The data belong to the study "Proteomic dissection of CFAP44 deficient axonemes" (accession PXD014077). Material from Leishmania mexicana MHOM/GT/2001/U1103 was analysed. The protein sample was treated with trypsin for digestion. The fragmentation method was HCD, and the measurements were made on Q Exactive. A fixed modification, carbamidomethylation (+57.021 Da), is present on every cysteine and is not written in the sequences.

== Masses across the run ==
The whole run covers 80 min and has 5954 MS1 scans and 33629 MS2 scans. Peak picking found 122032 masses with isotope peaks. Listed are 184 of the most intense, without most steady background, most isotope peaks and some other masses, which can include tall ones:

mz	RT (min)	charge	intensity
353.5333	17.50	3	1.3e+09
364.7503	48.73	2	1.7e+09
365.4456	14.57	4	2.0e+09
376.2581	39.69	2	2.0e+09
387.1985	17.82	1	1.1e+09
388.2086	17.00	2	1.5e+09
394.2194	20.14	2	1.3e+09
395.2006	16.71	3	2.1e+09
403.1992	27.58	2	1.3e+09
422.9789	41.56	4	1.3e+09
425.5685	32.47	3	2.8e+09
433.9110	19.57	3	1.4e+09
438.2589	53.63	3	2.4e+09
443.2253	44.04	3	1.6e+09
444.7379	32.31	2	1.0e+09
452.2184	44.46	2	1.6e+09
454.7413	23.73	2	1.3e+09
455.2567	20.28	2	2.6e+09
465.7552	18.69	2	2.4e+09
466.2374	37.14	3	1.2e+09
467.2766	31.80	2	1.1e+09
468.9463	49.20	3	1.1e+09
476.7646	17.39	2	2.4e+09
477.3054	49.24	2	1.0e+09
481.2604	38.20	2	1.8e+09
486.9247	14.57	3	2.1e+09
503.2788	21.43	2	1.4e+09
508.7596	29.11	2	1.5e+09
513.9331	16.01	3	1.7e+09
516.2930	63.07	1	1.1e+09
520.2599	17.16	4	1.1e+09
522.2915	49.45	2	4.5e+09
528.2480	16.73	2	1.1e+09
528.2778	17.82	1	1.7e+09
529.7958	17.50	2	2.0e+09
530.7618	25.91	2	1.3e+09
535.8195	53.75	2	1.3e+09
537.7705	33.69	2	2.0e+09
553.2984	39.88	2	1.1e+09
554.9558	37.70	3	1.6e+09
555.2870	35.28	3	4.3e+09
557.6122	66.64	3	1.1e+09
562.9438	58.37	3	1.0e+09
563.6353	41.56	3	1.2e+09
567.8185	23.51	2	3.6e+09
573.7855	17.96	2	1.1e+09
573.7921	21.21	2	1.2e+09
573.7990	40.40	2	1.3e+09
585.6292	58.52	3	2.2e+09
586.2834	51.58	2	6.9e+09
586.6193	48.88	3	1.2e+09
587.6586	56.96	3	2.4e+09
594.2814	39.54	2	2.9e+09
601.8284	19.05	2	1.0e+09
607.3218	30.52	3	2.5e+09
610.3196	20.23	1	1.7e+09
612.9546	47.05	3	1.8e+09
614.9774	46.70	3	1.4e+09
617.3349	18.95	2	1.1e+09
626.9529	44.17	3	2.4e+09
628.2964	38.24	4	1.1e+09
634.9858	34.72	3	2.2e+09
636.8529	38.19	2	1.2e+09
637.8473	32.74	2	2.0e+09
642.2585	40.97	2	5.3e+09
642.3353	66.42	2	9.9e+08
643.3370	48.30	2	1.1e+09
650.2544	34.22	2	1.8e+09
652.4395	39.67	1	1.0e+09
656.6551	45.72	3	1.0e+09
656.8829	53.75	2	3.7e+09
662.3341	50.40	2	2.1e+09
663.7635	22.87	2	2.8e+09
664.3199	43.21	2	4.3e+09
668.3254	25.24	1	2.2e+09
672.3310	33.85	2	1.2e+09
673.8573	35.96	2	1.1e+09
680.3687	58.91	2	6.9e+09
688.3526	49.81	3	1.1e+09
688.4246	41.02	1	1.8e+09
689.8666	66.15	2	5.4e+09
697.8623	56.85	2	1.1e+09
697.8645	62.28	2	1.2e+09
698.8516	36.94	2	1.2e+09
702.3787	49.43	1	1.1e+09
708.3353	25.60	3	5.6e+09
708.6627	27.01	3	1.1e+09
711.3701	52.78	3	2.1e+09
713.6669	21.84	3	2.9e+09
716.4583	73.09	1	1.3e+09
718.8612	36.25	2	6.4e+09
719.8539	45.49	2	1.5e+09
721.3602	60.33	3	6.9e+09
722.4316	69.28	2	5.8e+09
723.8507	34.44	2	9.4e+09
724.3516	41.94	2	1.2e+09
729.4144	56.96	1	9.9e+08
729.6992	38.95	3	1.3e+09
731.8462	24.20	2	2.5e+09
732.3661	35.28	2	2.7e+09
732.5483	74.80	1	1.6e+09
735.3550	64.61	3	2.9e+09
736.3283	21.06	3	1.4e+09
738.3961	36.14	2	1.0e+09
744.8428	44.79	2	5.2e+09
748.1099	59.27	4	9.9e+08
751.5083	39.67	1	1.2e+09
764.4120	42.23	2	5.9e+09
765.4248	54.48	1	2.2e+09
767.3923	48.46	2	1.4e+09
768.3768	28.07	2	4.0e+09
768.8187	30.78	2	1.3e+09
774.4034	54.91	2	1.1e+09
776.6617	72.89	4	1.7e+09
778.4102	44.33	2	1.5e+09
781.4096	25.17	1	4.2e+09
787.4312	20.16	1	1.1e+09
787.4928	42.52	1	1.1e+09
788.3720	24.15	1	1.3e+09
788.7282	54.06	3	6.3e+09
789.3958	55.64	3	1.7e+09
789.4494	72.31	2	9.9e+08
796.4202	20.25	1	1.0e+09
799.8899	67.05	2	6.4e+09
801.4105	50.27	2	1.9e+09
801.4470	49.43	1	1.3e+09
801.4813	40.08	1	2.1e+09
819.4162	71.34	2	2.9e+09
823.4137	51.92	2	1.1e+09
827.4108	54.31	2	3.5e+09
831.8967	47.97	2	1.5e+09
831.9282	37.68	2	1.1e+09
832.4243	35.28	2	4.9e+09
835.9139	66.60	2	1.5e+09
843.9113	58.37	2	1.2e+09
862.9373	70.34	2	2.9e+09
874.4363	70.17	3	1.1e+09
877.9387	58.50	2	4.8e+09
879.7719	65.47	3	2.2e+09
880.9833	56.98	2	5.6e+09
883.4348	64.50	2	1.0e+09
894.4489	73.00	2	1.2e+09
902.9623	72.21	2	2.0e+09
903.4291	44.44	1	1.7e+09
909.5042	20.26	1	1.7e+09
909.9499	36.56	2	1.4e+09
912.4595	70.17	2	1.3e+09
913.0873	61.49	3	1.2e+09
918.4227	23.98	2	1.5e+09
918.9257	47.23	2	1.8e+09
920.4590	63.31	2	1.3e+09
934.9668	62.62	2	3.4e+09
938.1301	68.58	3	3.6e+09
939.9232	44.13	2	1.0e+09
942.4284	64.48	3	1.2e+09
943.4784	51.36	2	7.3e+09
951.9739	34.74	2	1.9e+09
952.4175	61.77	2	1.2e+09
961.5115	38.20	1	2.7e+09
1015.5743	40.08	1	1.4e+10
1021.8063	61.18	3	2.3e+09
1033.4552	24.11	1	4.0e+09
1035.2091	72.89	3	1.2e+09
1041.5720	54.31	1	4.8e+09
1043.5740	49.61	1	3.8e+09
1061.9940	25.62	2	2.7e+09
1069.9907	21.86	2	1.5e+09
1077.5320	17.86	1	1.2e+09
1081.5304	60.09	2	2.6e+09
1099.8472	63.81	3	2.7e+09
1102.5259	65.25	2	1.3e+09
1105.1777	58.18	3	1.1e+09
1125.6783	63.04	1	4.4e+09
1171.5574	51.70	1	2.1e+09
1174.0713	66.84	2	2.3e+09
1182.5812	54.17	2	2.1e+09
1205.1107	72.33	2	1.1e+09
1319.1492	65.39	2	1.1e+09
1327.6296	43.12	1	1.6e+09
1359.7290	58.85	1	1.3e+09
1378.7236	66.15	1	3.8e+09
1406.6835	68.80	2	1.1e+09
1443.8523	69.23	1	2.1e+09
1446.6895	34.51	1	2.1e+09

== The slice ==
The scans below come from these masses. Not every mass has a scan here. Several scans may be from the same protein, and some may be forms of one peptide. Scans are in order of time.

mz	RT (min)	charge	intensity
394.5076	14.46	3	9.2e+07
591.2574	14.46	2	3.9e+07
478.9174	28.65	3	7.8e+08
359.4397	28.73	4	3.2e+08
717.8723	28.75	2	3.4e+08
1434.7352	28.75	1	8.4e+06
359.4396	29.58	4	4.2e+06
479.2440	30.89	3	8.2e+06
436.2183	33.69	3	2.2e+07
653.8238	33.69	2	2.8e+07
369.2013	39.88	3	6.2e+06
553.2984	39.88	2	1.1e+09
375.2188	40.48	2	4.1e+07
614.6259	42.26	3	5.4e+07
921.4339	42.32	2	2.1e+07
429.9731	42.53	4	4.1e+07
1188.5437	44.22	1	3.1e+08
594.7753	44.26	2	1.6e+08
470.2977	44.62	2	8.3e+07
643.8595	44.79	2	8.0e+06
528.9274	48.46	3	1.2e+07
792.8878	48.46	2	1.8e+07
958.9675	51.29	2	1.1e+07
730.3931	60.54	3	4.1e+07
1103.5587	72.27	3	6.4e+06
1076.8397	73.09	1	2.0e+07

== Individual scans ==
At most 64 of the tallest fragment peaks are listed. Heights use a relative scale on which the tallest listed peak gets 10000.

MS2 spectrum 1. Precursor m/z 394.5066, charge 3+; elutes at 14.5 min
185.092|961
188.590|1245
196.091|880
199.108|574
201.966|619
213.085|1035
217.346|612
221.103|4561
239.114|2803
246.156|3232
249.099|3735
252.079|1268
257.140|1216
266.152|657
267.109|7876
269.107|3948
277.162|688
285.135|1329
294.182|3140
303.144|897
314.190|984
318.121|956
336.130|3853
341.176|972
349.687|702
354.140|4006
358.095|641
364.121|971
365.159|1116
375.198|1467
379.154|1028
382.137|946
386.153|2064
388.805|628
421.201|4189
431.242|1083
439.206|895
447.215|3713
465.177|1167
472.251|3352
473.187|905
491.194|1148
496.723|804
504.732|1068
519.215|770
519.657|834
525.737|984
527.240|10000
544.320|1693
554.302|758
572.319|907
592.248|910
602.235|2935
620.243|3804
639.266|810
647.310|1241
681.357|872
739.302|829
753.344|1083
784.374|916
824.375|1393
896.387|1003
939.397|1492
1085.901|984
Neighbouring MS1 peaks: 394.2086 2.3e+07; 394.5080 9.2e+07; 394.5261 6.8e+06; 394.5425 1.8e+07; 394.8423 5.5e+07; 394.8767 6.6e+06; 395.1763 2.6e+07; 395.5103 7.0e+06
Putative peptide: MHEHSEHFK
Estimated confidence: 0.90
Next best: none found
Source protein: Kinetoplastid membrane protein-11 (LMXM_34_2210, E9B6A0)
Annotation: 294.18 = y2 | 431.24 = y3 | 647.31 = y5 | 784.37 = y6 | 525.74 = y8^2+ | 269.11 = b2 | 896.39 = y7-NH3

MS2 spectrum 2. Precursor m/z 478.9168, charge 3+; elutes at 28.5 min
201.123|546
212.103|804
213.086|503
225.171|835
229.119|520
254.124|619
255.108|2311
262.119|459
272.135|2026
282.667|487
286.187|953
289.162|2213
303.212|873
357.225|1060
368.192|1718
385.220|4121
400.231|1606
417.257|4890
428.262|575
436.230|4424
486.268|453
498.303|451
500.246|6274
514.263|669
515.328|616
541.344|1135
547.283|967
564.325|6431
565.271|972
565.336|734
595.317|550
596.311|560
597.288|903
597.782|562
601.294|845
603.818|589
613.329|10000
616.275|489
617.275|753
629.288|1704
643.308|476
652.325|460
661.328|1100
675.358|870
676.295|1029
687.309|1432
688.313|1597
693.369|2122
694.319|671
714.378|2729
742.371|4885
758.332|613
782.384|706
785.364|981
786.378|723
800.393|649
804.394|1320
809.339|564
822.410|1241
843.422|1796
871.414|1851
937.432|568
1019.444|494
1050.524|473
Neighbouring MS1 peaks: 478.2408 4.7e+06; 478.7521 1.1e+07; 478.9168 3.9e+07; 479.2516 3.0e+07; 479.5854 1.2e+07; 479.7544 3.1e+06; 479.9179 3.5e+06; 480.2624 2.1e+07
Putative peptide: LDRLDEEFNRK
Estimated confidence: 0.99
Next best: none found
Source protein: Kinetoplastid membrane protein-11 (LMXM_34_2210, E9B6A0)
Annotation: 303.21 = y2 | 417.26 = y3 | 564.33 = y4 | 282.67 = y4^2+ | 693.37 = y5 | 822.41 = y6 | 937.43 = y7 | 1050.52 = y8 | 603.82 = y9^2+ | 661.33 = y10^2+ | 229.12 = b2 | 385.22 = b3 | 498.30 = b4 | 613.33 = b5 | 742.37 = b6 | 871.41 = b7 | 286.19 = y2-NH3 | 400.23 = y3-NH3 | 675.36 = y5-H2O | 804.39 = y6-H2O | 652.33 = y10-H2O^2+ | 368.19 = b3-NH3 | 595.32 = b5-H2O | 596.31 = b5-NH3 | 201.12 = a2 | 357.23 = a3 | 714.38 = a6 | 843.42 = a7 | 262.12 = int. FN | 272.14 = int. DR | 500.25 = int. DRLD | 514.26 = int. RLDE

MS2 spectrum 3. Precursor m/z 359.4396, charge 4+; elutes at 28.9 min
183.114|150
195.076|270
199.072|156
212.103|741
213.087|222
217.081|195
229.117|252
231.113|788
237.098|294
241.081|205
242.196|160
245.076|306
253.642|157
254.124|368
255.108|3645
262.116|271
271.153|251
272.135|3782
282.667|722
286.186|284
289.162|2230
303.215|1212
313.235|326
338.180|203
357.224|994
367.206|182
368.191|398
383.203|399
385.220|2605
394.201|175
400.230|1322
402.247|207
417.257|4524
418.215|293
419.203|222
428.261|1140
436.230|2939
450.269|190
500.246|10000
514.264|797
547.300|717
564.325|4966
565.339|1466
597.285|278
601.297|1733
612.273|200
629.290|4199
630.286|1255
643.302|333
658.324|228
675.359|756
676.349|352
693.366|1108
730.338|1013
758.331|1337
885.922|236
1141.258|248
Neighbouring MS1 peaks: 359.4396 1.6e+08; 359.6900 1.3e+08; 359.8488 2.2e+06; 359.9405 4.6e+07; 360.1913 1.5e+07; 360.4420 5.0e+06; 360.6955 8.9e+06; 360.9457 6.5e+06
Same neutral mass as scan 2, in a different charge state and at about the same time. Shared peaks include that scan's b2, b3, y2, y3, y4, y4^2+ and y5.
Putative peptide: LDRLDEEFNRK
Estimated confidence: 0.99
Next best: none found
Source protein: Kinetoplastid membrane protein-11 (LMXM_34_2210, E9B6A0)
Annotation: 303.22 = y2 | 417.26 = y3 | 564.33 = y4 | 282.67 = y4^2+ | 693.37 = y5 | 229.12 = b2 | 385.22 = b3 | 286.19 = y2-NH3 | 400.23 = y3-NH3 | 547.30 = y4-NH3 | 675.36 = y5-H2O | 676.35 = y5-NH3 | 338.18 = y5-H2O^2+ | 367.21 = b3-H2O | 368.19 = b3-NH3 | 357.22 = a3 | 500.25 = int. DRLD | 514.26 = int. RLDE

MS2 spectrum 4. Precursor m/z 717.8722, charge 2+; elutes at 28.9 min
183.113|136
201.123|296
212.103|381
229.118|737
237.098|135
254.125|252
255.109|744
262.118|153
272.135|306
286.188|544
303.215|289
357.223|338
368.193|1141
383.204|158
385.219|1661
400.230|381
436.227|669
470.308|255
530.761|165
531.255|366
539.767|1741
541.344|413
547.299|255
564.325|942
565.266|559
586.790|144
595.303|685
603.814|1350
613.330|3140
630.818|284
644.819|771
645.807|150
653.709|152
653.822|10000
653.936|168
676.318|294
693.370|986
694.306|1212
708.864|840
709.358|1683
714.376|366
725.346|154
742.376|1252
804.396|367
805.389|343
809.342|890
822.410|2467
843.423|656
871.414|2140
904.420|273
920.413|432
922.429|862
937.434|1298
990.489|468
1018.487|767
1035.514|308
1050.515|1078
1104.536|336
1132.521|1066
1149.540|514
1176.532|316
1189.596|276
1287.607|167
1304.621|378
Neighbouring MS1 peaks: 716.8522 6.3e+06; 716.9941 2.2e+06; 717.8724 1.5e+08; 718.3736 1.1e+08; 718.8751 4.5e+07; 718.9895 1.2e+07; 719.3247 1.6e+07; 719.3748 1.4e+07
The same neutral mass as scan 3, in a different charge state and at about the same time. The peaks in common include that scan's b2, b3, y2, y4 and y5.
Putative peptide: LDRLDEEFNRK
Estimated confidence: 0.99
Next best: none found
Source protein: Kinetoplastid membrane protein-11 (LMXM_34_2210, E9B6A0)
Annotation: 303.22 = y2 | 564.33 = y4 | 693.37 = y5 | 822.41 = y6 | 937.43 = y7 | 1050.52 = y8 | 603.81 = y9^2+ | 229.12 = b2 | 385.22 = b3 | 613.33 = b5 | 742.38 = b6 | 871.41 = b7 | 1018.49 = b8 | 1132.52 = b9 | 644.82 = b10^2+ | 286.19 = y2-NH3 | 400.23 = y3-NH3 | 547.30 = y4-NH3 | 804.40 = y6-H2O | 805.39 = y6-NH3 | 920.41 = y7-NH3 | 1189.60 = y9-NH3 | 595.30 = y9-NH3^2+ | 1304.62 = y10-NH3 | 368.19 = b3-NH3 | 725.35 = b6-NH3 | 201.12 = a2 | 357.22 = a3 | 714.38 = a6 | 843.42 = a7 | 990.49 = a8 | 1104.54 = a9 | 708.86 = p-H2O^2+ | 709.36 = p-NH3^2+ | 262.12 = int. FN | 272.14 = int. DR

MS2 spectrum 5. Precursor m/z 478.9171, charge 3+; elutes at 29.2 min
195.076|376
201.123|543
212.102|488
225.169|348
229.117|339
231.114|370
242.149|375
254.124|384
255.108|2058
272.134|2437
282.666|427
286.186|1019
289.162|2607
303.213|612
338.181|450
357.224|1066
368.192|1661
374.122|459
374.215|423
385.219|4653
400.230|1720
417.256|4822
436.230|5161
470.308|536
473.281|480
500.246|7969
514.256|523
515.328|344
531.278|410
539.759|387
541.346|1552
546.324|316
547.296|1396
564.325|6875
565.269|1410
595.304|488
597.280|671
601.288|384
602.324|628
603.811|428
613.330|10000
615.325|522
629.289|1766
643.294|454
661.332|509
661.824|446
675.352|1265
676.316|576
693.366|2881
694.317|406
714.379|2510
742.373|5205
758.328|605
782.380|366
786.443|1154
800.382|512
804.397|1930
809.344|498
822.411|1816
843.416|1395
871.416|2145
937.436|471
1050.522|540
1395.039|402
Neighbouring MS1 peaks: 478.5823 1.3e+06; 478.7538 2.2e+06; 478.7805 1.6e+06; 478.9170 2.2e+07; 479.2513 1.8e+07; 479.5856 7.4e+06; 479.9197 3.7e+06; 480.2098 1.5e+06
The same neutral mass as scan 3, at another charge and at about the same time. Recurring here: scan 3's b2, b3, y2, y3, y4, y4^2+ and y5.
Putative peptide: LDRLDEEFNRK
Estimated confidence: 0.99
Next best: none found
Source protein: Kinetoplastid membrane protein-11 (LMXM_34_2210, E9B6A0)
Annotation: 303.21 = y2 | 417.26 = y3 | 564.33 = y4 | 282.67 = y4^2+ | 693.37 = y5 | 822.41 = y6 | 937.44 = y7 | 1050.52 = y8 | 603.81 = y9^2+ | 661.33 = y10^2+ | 229.12 = b2 | 385.22 = b3 | 613.33 = b5 | 742.37 = b6 | 871.42 = b7 | 286.19 = y2-NH3 | 400.23 = y3-NH3 | 547.30 = y4-NH3 | 675.35 = y5-H2O | 338.18 = y5-H2O^2+ | 804.40 = y6-H2O | 595.30 = y9-NH3^2+ | 368.19 = b3-NH3 | 201.12 = a2 | 357.22 = a3 | 714.38 = a6 | 843.42 = a7 | 272.13 = int. DR | 374.12 = int. DEE | 500.25 = int. DRLD

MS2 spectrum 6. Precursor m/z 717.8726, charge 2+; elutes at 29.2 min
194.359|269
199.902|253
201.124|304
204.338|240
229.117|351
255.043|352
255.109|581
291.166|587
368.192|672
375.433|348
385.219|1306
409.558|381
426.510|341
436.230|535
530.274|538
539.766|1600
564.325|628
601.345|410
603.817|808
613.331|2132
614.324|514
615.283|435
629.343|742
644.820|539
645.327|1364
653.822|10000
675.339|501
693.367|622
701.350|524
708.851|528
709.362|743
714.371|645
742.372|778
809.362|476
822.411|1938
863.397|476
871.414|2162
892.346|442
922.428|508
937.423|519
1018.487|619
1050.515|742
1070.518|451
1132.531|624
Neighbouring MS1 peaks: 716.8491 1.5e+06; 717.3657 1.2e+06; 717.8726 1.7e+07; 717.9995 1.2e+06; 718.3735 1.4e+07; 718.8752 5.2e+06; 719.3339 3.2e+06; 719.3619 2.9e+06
Same precursor as scan 4 and at about the same time. Shared peaks include that scan's b9, b10^2+, y4, y5, y6, y7, y8 and y9^2+.
Putative peptide: LDRLDEEFNRK
Estimated confidence: 0.99
Next best: none found
Source protein: Kinetoplastid membrane protein-11 (LMXM_34_2210, E9B6A0)
Annotation: 564.33 = y4 | 693.37 = y5 | 822.41 = y6 | 937.42 = y7 | 1050.52 = y8 | 603.82 = y9^2+ | 229.12 = b2 | 385.22 = b3 | 613.33 = b5 | 742.37 = b6 | 871.41 = b7 | 1018.49 = b8 | 1132.53 = b9 | 644.82 = b10^2+ | 368.19 = b3-NH3 | 201.12 = a2 | 709.36 = p-NH3^2+

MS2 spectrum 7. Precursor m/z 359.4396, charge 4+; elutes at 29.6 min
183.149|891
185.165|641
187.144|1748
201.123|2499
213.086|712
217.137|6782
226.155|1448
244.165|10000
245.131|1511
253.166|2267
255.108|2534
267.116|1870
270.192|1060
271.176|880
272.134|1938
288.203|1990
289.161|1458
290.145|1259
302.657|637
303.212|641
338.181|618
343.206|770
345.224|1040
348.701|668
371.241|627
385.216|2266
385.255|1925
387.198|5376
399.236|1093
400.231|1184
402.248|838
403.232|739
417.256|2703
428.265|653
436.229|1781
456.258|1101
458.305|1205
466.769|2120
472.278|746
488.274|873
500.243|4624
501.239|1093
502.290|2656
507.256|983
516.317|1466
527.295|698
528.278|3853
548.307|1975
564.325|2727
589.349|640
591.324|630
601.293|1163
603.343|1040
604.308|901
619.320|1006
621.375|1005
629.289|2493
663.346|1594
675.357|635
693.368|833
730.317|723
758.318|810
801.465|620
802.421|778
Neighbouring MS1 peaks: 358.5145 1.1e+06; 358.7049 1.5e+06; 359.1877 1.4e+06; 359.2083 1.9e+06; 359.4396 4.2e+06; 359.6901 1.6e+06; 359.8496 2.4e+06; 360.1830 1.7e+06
The same precursor as scan 3. The peaks in common include that scan's b3, y2, y3, y4 and y5.
Putative peptide: LDRLDEEFNRK
Estimated confidence: 0.90
Next best: none found
Source protein: Kinetoplastid membrane protein-11 (LMXM_34_2210, E9B6A0)
Annotation: 303.21 = y2 | 417.26 = y3 | 564.33 = y4 | 693.37 = y5 | 385.22 = b3 | 400.23 = y3-NH3 | 675.36 = y5-H2O | 338.18 = y5-H2O^2+ | 201.12 = a2

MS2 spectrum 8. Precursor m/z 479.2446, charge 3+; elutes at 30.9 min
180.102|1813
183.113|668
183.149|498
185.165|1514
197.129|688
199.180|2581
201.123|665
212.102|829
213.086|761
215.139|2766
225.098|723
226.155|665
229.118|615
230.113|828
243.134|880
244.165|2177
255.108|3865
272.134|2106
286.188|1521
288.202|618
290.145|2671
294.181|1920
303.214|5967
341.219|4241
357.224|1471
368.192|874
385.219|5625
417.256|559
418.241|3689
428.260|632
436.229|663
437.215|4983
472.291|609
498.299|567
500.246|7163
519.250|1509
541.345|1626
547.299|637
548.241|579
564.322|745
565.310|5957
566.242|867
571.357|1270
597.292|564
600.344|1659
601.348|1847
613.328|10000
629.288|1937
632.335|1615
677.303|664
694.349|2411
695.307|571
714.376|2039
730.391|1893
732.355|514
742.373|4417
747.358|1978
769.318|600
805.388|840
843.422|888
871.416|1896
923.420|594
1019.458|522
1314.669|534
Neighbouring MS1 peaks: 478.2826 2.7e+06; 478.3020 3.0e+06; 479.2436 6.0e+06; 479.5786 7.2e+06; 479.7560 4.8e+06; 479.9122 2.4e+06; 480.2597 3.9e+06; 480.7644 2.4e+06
Relative to scan 6, the neutral mass is about 0.98 Da heavier. Recurring here: that scan's b2, b3, b5, b6 and b7. Shifted by that mass: scan 6's y4 to 565.31, y5 to 694.35.
Putative peptide: LDRLDEEFN[Deamidated]RK
Estimated confidence: 0.95
Next best: none found
Source protein: Kinetoplastid membrane protein-11 (LMXM_34_2210, E9B6A0)
Annotation: 303.21 = y2 | 418.24 = y3 | 565.31 = y4 | 694.35 = y5 | 229.12 = b2 | 385.22 = b3 | 498.30 = b4 | 613.33 = b5 | 742.37 = b6 | 871.42 = b7 | 286.19 = y2-NH3 | 547.30 = y4-H2O | 805.39 = y6-H2O | 368.19 = b3-NH3 | 201.12 = a2 | 357.22 = a3 | 714.38 = a6 | 843.42 = a7 | 500.25 = int. DRLD

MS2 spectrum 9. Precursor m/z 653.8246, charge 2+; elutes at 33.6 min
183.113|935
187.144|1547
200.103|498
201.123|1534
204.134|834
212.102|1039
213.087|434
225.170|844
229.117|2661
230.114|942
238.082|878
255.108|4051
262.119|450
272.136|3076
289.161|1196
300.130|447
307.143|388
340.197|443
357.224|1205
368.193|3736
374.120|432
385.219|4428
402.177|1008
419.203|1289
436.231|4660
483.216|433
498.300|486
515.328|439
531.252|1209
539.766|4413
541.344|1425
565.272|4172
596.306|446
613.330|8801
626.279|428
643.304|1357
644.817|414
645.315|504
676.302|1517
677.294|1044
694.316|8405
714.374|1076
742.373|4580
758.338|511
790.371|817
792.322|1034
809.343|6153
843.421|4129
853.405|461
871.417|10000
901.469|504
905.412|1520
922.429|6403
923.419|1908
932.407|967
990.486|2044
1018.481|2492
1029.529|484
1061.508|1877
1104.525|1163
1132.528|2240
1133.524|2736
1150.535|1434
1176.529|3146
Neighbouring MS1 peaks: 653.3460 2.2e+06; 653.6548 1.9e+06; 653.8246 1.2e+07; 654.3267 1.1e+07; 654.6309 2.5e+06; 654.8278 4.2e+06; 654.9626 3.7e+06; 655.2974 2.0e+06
Against scan 2, this peptide measures about 128.09 Da lighter. The peaks in common include that scan's b2, b3, b4, b5, b6 and b7. Moved by the same mass: that scan's y3 to 289.16 (y2 here), y4 to 436.23 (y3 here), y5 to 565.27 (y4 here), y6 to 694.32 (y5 here), y7 to 809.34 (y6 here).
Putative peptide: LDRLDEEFNR
Estimated confidence: 0.99
Next best: none found
Source protein: Kinetoplastid membrane protein-11 (LMXM_34_2210, E9B6A0)
Annotation: 289.16 = y2 | 436.23 = y3 | 565.27 = y4 | 694.32 = y5 | 809.34 = y6 | 922.43 = y7 | 539.77 = y8^2+ | 229.12 = b2 | 385.22 = b3 | 498.30 = b4 | 613.33 = b5 | 742.37 = b6 | 871.42 = b7 | 1018.48 = b8 | 1132.53 = b9 | 272.14 = y2-NH3 | 419.20 = y3-NH3 | 676.30 = y5-H2O | 677.29 = y5-NH3 | 792.32 = y6-NH3 | 1061.51 = y8-NH3 | 531.25 = y8-NH3^2+ | 1176.53 = y9-NH3 | 368.19 = b3-NH3 | 596.31 = b5-NH3 | 853.41 = b7-H2O | 201.12 = a2 | 357.22 = a3 | 714.37 = a6 | 843.42 = a7 | 990.49 = a8 | 1104.53 = a9 | 644.82 = p-H2O^2+ | 645.32 = p-NH3^2+ | 262.12 = int. FN | 374.12 = int. DEE | 1133.52 = b9 iso1

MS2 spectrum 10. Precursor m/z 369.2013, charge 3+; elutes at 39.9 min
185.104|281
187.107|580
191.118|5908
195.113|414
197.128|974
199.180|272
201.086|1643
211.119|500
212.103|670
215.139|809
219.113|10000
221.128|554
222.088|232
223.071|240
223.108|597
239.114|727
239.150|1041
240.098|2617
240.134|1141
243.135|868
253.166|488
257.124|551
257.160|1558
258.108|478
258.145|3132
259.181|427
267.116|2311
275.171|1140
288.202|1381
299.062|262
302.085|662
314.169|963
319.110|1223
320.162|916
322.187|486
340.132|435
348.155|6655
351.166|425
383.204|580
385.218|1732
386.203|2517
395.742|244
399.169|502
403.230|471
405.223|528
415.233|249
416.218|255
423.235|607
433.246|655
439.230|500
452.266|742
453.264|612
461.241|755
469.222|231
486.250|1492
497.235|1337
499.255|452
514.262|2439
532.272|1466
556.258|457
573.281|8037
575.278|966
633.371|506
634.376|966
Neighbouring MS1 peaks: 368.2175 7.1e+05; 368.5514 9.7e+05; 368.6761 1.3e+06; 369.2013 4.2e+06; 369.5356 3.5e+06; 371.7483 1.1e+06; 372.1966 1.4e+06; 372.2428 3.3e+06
Putative peptide: FAELLEQQK
Estimated confidence: 0.99
Next best: none found
Source protein: Kinetoplastid membrane protein-11 (LMXM_34_2210, E9B6A0)
Annotation: 275.17 = y2 | 403.23 = y3 | 532.27 = y4 | 219.11 = b2 | 348.16 = b3 | 461.24 = b4 | 257.16 = y2-H2O | 258.15 = y2-NH3 | 385.22 = y3-H2O | 386.20 = y3-NH3 | 514.26 = y4-H2O | 191.12 = a2 | 320.16 = a3 | 433.25 = a4 | 201.09 = int. AE | 215.14 = int. EL-CO | 240.10 = int. EQ-H2O | 243.14 = int. EL | 257.12 = int. QQ | 258.11 = int. EQ | 314.17 = int. AEL | 499.26 = int. LEQQ

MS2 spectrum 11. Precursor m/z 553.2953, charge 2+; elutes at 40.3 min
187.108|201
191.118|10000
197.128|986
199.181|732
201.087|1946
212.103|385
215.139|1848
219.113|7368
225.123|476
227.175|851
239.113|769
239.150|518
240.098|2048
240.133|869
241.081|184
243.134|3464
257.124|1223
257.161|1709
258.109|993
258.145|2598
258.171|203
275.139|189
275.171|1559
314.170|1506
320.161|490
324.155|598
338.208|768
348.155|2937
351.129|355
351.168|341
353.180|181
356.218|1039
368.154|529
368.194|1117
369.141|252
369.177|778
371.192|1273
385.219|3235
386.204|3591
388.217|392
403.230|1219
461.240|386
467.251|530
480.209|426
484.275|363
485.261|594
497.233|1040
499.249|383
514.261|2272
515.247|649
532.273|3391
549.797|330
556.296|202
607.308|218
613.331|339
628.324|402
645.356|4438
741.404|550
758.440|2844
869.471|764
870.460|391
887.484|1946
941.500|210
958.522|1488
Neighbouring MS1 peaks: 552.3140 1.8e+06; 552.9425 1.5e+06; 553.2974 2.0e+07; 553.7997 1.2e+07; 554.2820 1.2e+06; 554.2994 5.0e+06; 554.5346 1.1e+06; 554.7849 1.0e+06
Same neutral mass as scan 10, in a different charge state and at about the same time. Shared peaks include scan 10's b2, b3, b4, y2, y3 and y4.
Putative peptide: FAELLEQQK
Estimated confidence: 0.90
Next best: none found
Source protein: Kinetoplastid membrane protein-11 (LMXM_34_2210, E9B6A0)
Annotation: 275.17 = y2 | 403.23 = y3 | 532.27 = y4 | 645.36 = y5 | 758.44 = y6 | 887.48 = y7 | 958.52 = y8 | 219.11 = b2 | 348.16 = b3 | 461.24 = b4 | 257.16 = y2-H2O | 258.15 = y2-NH3 | 385.22 = y3-H2O | 386.20 = y3-NH3 | 514.26 = y4-H2O | 515.25 = y4-NH3 | 628.32 = y5-NH3 | 869.47 = y7-H2O | 870.46 = y7-NH3 | 941.50 = y8-NH3 | 191.12 = a2 | 320.16 = a3 | 199.18 = int. LL-CO | 201.09 = int. AE | 215.14 = int. EL-CO | 225.12 = int. EL-H2O | 227.18 = int. LL | 240.10 = int. EQ-H2O | 243.13 = int. EL | 257.12 = int. QQ | 258.11 = int. EQ | 314.17 = int. AEL | 338.21 = int. ELL-H2O | 353.18 = int. LEQ-H2O | 356.22 = int. ELL | 371.19 = int. LEQ | 484.28 = int. LLEQ | 485.26 = int. ELLE | 499.25 = int. LEQQ

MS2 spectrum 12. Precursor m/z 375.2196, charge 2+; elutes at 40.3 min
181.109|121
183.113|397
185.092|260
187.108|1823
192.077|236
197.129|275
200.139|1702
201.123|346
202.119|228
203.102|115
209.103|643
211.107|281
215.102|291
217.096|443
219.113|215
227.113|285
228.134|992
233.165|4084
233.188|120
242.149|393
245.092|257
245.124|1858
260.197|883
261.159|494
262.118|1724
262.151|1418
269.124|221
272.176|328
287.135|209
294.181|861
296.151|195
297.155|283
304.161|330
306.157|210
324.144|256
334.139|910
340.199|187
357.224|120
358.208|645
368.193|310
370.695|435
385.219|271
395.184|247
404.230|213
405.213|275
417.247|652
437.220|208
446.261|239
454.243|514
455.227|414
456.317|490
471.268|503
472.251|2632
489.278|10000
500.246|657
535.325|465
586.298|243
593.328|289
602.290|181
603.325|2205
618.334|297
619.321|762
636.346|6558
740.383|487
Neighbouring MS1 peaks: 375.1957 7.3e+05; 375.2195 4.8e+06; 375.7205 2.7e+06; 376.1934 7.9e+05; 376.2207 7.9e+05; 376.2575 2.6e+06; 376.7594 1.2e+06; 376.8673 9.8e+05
Putative peptide: unassigned

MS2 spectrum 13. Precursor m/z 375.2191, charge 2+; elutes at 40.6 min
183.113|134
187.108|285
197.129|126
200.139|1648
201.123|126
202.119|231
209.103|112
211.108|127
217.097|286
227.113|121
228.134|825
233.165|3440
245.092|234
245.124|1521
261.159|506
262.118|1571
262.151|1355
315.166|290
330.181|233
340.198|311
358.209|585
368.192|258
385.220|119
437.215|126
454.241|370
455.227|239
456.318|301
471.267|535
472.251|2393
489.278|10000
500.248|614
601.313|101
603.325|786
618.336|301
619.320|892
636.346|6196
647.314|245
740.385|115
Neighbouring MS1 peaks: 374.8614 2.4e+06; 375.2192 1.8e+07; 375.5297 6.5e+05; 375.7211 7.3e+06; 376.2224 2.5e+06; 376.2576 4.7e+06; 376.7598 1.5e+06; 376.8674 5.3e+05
Putative peptide: unassigned

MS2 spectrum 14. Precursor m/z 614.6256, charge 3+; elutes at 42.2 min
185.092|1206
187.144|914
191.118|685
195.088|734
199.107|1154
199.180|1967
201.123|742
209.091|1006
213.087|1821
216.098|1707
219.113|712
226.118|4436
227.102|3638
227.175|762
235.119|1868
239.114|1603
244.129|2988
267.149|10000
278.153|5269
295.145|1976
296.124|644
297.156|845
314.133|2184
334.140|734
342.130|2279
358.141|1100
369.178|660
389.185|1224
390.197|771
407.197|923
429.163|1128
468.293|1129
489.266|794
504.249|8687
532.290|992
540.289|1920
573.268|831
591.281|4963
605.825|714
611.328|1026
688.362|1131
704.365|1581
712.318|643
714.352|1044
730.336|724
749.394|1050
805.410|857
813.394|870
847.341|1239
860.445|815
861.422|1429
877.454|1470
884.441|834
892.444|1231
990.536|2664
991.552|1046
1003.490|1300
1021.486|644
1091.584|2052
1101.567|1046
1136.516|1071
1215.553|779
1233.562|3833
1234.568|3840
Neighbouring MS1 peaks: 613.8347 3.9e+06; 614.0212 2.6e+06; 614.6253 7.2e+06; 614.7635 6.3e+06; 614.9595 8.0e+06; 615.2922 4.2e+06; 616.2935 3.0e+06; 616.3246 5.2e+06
Putative peptide: FFADKPDESTLSPEMK
Estimated confidence: 0.99
Next best: none found
Source protein: Kinetoplastid membrane protein-11 (LMXM_34_2210, E9B6A0)
Annotation: 278.15 = y2 | 407.20 = y3 | 504.25 = y4 | 591.28 = y5 | 704.37 = y6 | 805.41 = y7 | 892.44 = y8 | 1021.49 = y9 | 1136.52 = y10 | 1233.56 = y11 | 295.15 = b2 | 389.19 = y3-H2O | 573.27 = y5-H2O | 1215.55 = y11-H2O | 730.34 = y13-NH3^2+ | 1234.57 = b11-NH3 | 267.15 = a2 | 185.09 = int. SP | 191.12 = int. FA-CO | 199.11 = int. PE-CO | 201.12 = int. LS | 209.09 = int. PE-H2O | 213.09 = int. PD | 219.11 = int. FA | 227.10 = int. PE | 244.13 = int. DK | 296.12 = int. SPE-H2O | 314.13 = int. SPE | 334.14 = int. FAD | 342.13 = int. PDE | 358.14 = int. PEM | 429.16 = int. PDES

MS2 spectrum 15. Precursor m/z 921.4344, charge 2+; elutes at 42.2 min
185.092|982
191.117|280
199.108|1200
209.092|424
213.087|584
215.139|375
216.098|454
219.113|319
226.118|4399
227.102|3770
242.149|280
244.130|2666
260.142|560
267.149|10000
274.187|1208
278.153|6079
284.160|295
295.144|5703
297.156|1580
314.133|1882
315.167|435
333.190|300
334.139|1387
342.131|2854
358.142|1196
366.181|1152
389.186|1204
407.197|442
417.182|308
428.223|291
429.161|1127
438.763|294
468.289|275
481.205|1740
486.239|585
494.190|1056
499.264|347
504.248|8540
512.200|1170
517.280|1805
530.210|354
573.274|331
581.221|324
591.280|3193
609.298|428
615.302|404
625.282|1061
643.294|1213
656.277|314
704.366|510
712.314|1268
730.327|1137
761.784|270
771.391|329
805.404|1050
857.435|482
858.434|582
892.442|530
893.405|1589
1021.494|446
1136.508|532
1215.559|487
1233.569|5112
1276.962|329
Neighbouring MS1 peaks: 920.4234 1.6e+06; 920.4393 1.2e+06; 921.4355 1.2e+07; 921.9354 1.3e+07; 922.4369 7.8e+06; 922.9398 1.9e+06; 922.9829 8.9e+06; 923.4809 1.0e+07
Same neutral mass as scan 14, in a different charge state and at about the same time. Shared peaks include scan 14's y4, y5, y6, y7, y8, y9, y10 and y11.
Putative peptide: FFADKPDESTLSPEMK
Estimated confidence: 0.99
Next best: none found
Source protein: Kinetoplastid membrane protein-11 (LMXM_34_2210, E9B6A0)
Annotation: 278.15 = y2 | 407.20 = y3 | 504.25 = y4 | 591.28 = y5 | 704.37 = y6 | 805.40 = y7 | 892.44 = y8 | 1021.49 = y9 | 1136.51 = y10 | 1233.57 = y11 | 295.14 = b2 | 366.18 = b3 | 481.21 = b4 | 609.30 = b5 | 260.14 = y2-H2O | 389.19 = y3-H2O | 486.24 = y4-H2O | 573.27 = y5-H2O | 1215.56 = y11-H2O | 730.33 = y13-NH3^2+ | 267.15 = a2 | 185.09 = int. SP | 191.12 = int. FA-CO | 199.11 = int. PE-CO | 209.09 = int. PE-H2O | 213.09 = int. PD | 215.14 = int. TL | 219.11 = int. FA | 227.10 = int. PE | 244.13 = int. DK | 314.13 = int. SPE | 315.17 = int. ADK | 334.14 = int. FAD | 342.13 = int. PDE | 358.14 = int. PEM | 429.16 = int. PDES | 530.21 = int. PDEST | 643.29 = int. PDESTL

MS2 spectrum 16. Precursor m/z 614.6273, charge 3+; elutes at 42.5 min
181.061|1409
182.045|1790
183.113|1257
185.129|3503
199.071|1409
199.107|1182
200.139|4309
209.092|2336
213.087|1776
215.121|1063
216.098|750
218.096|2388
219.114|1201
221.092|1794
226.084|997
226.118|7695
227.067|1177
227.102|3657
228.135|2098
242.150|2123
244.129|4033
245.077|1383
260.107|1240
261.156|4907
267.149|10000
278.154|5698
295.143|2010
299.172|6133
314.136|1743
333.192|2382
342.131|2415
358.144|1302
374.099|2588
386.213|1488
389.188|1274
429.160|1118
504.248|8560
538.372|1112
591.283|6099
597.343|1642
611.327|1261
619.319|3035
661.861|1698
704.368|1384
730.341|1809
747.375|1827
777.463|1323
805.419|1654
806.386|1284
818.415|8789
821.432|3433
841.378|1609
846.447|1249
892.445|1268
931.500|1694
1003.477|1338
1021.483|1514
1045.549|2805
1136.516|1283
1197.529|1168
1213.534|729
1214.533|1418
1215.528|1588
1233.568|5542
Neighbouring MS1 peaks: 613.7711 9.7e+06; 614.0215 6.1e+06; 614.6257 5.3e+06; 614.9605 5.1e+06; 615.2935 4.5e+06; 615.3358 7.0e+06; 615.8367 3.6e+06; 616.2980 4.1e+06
The same precursor as scan 14 and at about the same time. The peaks in common include scan 14's y4, y5, y6, y7, y8, y9, y10 and y11.
Putative peptide: FFADKPDESTLSPEMK
Estimated confidence: 0.99
Next best: none found
Source protein: Kinetoplastid membrane protein-11 (LMXM_34_2210, E9B6A0)
Annotation: 278.15 = y2 | 504.25 = y4 | 591.28 = y5 | 704.37 = y6 | 805.42 = y7 | 892.45 = y8 | 1021.48 = y9 | 1136.52 = y10 | 1233.57 = y11 | 295.14 = b2 | 389.19 = y3-H2O | 1003.48 = y9-H2O | 730.34 = y13-NH3^2+ | 267.15 = a2 | 314.14 = int. SPE | 342.13 = int. PDE | 358.14 = int. PEM | 429.16 = int. PDES

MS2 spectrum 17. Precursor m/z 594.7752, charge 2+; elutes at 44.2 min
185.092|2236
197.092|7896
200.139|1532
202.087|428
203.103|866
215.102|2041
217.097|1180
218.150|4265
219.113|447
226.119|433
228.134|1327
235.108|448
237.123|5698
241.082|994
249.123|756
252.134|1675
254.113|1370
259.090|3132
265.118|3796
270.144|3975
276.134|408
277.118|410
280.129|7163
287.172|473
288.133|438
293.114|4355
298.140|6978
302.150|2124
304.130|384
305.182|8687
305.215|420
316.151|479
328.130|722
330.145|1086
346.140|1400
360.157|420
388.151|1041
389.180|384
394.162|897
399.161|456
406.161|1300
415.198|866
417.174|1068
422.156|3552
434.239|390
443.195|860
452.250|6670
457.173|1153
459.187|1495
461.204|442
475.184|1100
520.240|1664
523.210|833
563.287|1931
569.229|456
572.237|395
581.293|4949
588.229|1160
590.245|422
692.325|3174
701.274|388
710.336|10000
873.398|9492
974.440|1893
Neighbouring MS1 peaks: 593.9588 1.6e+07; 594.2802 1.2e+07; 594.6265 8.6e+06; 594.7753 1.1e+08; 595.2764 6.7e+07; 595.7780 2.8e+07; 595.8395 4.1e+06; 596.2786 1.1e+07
Putative peptide: [Acetyl]-ATTYEEFSAK
Estimated confidence: 0.99
Next best: none found
Source protein: Kinetoplastid membrane protein-11 (LMXM_34_2210, E9B6A0)
Annotation: 218.15 = y2 | 305.18 = y3 | 452.25 = y4 | 581.29 = y5 | 710.34 = y6 | 873.40 = y7 | 974.44 = y8 | 215.10 = b2 | 316.15 = b3 | 200.14 = y2-H2O | 287.17 = y3-H2O | 434.24 = y4-H2O | 563.29 = y5-H2O | 692.33 = y6-H2O | 197.09 = b2-H2O | 298.14 = b3-H2O | 461.20 = b4-H2O | 590.25 = b5-H2O | 185.09 = int. TT-H2O | 203.10 = int. TT | 217.10 = int. FS-H2O | 235.11 = int. FS | 237.12 = int. TY-CO | 241.08 = int. EE-H2O | 249.12 = int. EF-CO | 259.09 = int. EE | 265.12 = int. TY | 277.12 = int. EF | 293.11 = int. YE | 388.15 = int. EEF-H2O | 394.16 = int. TYE | 406.16 = int. EEF | 422.16 = int. YEE

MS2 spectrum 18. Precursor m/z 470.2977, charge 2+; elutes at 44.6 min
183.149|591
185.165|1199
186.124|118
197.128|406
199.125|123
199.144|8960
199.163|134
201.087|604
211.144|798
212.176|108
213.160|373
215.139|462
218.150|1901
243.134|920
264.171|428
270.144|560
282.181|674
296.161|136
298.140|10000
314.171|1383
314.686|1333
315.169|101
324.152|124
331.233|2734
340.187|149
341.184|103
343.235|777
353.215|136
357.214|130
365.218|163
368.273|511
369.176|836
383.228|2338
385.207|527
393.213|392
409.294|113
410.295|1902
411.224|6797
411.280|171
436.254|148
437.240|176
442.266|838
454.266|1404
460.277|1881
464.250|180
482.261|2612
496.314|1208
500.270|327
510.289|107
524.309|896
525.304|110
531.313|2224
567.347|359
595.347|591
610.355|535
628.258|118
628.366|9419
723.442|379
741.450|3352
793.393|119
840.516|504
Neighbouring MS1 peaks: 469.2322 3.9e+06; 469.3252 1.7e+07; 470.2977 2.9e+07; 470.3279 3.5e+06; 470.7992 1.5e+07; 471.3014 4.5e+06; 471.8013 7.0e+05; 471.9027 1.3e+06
Putative peptide: VLVDGIPVK
Estimated confidence: 0.30
Next best: none found
Source protein: Dihydroxyacetonephosphate acetyltransferase (LMXM_33_1090, E9B4T0), if the peptide is right
Annotation: 343.24 = y3 | 628.37 = y6 | 314.69 = y6^2+ | 840.52 = y8 | 213.16 = b2 | 496.31 = y5-NH3 | 610.36 = y6-H2O | 185.17 = a2 | 385.21 = int. LVDG

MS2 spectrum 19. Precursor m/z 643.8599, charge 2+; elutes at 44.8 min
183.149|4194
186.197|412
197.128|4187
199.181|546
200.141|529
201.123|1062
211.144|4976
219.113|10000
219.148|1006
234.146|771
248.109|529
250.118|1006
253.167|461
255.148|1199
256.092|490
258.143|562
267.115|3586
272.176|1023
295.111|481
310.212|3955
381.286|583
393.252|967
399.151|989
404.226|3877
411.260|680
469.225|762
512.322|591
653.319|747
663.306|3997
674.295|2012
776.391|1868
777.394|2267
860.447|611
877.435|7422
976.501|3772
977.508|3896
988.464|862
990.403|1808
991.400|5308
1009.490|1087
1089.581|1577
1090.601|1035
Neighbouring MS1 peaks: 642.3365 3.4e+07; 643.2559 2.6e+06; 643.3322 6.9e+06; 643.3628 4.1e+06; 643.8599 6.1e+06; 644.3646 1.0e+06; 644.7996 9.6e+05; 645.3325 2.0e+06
Putative peptide: VPLVTLGSDSAAR isolated at M+1
Estimated confidence: 0.99
Next best: none found
Source protein: Uncharacterized protein (LMXM_34_3110, E9B6J0)
Annotation: 404.23 = y4 | 663.31 = y7 | 776.39 = y8 | 877.44 = y9 | 976.50 = y10 | 1089.58 = y11 | 197.13 = b2 | 310.21 = b3 | 258.14 = int. LGS | 411.26 = int. PLVT | 777.39 = y8 iso1 | 977.51 = y10 iso1

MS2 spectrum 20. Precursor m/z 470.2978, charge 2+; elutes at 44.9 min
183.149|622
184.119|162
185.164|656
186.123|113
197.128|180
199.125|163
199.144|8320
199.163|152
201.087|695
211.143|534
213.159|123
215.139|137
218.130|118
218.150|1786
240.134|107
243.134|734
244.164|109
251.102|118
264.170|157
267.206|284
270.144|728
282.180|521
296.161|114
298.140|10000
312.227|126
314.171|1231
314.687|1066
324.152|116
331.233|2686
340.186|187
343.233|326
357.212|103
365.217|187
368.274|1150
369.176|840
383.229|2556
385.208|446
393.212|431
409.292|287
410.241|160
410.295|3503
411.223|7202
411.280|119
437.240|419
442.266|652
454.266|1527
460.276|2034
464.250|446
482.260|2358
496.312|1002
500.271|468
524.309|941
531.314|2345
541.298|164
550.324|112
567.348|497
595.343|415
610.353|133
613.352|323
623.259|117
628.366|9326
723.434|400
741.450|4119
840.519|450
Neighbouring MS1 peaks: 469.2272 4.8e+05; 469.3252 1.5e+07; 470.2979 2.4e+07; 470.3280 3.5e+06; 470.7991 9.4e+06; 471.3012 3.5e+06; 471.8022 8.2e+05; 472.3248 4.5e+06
Putative peptide: unassigned

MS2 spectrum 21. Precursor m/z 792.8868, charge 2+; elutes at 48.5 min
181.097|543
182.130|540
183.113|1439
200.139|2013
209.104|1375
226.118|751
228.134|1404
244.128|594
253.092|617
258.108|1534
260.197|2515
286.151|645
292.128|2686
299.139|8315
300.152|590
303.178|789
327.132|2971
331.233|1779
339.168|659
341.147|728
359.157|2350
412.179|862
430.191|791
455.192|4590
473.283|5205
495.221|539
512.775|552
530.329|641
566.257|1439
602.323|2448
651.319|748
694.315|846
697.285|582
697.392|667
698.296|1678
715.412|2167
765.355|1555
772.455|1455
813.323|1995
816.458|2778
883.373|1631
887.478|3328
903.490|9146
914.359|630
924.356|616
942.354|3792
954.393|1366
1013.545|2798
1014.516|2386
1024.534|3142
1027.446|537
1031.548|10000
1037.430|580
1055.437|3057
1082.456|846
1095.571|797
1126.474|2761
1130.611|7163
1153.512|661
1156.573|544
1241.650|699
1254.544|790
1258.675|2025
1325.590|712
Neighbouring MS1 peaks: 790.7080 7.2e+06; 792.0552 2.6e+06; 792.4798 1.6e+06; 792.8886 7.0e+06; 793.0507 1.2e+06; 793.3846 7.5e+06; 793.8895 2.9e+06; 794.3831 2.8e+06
Putative peptide: TAADAMHDELAQALK
Estimated confidence: 0.99
Next best: none found
Source protein: Uncharacterized protein (LMXM_34_3110, E9B6J0)
Annotation: 260.20 = y2 | 331.23 = y3 | 530.33 = y5 | 772.46 = y7 | 887.48 = y8 | 1024.53 = y9 | 512.78 = y9^2+ | 244.13 = b3 | 359.16 = b4 | 430.19 = b5 | 698.30 = b7 | 813.32 = b8 | 942.35 = b9 | 1055.44 = b10 | 1126.47 = b11 | 1254.54 = b12 | 1325.59 = b13 | 226.12 = b3-H2O | 341.15 = b4-H2O | 412.18 = b5-H2O | 924.36 = b9-H2O | 1037.43 = b10-H2O | 1027.45 = a10 | 258.11 = int. AAD | 495.22 = int. HDEL

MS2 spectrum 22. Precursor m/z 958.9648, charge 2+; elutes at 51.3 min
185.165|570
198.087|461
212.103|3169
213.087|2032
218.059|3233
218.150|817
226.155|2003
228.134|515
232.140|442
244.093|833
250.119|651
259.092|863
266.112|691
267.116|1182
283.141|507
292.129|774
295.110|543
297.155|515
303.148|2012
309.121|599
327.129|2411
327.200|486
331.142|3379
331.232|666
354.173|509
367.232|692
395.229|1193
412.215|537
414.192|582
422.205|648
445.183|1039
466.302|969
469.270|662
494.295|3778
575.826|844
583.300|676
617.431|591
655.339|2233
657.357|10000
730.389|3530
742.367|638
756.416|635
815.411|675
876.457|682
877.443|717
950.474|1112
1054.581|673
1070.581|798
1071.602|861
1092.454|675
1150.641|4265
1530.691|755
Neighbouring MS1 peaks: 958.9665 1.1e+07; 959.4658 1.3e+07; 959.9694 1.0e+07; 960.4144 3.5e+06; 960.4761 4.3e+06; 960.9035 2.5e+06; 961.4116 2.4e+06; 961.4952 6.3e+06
Putative peptide: none found

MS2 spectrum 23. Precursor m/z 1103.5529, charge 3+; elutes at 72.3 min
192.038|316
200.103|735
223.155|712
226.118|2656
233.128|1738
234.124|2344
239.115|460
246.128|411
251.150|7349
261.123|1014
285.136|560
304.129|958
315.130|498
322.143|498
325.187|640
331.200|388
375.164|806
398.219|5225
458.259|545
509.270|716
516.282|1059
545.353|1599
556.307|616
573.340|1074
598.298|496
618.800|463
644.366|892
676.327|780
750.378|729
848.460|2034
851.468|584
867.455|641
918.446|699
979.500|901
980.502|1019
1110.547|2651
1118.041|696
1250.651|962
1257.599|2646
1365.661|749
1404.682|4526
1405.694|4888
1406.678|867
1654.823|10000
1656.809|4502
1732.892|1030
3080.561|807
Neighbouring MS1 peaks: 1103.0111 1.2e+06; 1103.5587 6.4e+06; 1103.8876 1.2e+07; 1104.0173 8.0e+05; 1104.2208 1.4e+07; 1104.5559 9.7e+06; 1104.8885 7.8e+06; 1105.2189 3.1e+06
Putative peptide: no confident match

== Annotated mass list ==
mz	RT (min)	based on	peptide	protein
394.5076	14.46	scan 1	MHEHSEHFK	Kinetoplastid membrane protein-11 (E9B6A0)
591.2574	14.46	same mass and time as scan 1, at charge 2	MHEHSEHFK	Kinetoplastid membrane protein-11 (E9B6A0)
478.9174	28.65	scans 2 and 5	LDRLDEEFNRK	Kinetoplastid membrane protein-11 (E9B6A0)
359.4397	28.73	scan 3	LDRLDEEFNRK	Kinetoplastid membrane protein-11 (E9B6A0)
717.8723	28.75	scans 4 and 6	LDRLDEEFNRK	Kinetoplastid membrane protein-11 (E9B6A0)
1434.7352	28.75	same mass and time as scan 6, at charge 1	LDRLDEEFNRK	Kinetoplastid membrane protein-11 (E9B6A0)
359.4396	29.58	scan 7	LDRLDEEFNRK	Kinetoplastid membrane protein-11 (E9B6A0)
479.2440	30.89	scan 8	LDRLDEEFN[Deamidated]RK	Kinetoplastid membrane protein-11 (E9B6A0)
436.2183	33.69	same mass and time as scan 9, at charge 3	LDRLDEEFNR	Kinetoplastid membrane protein-11 (E9B6A0)
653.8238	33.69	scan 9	LDRLDEEFNR	Kinetoplastid membrane protein-11 (E9B6A0)
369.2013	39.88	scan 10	FAELLEQQK	Kinetoplastid membrane protein-11 (E9B6A0)
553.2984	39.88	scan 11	FAELLEQQK	Kinetoplastid membrane protein-11 (E9B6A0)
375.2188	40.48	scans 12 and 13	unlabelled	-
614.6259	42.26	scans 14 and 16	FFADKPDESTLSPEMK	Kinetoplastid membrane protein-11 (E9B6A0)
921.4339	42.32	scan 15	FFADKPDESTLSPEMK	Kinetoplastid membrane protein-11 (E9B6A0)
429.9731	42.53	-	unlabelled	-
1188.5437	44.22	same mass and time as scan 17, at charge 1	[Acetyl]-ATTYEEFSAK	Kinetoplastid membrane protein-11 (E9B6A0)
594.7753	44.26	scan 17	[Acetyl]-ATTYEEFSAK	Kinetoplastid membrane protein-11 (E9B6A0)
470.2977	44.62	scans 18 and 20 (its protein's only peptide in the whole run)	VLVDGIPVK (only a guess)	Dihydroxyacetonephosphate acetyltransferase (E9B4T0), if the peptide is right (rests on one peptide)
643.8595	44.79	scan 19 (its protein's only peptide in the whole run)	VPLVTLGSDSAAR isolated at M+1	Uncharacterized protein (E9B6J0) (rests on one peptide)
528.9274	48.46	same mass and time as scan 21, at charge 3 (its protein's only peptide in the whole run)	TAADAMHDELAQALK	Uncharacterized protein (E9B6J0) (rests on one peptide)
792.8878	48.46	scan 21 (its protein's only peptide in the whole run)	TAADAMHDELAQALK	Uncharacterized protein (E9B6J0) (rests on one peptide)
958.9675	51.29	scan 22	unlabelled	-
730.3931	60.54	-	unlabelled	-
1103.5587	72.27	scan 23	unlabelled	-
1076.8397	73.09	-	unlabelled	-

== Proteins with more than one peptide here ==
- Scans 1, 2, 3, 4, 5, 6, 7, 8, 9, 10, 11, 14, 15, 16 and 17: 6 peptides of Kinetoplastid membrane protein-11 (LMXM_34_2210, E9B6A0). These scans cover residues 2-22, 30-45, 66-74 and 77-85 of its 92 residues.
- Scans 19 and 21: 2 peptides of Uncharacterized protein (LMXM_34_3110, E9B6J0). These scans cover residues 39-53 and 283-295 of its 602 residues.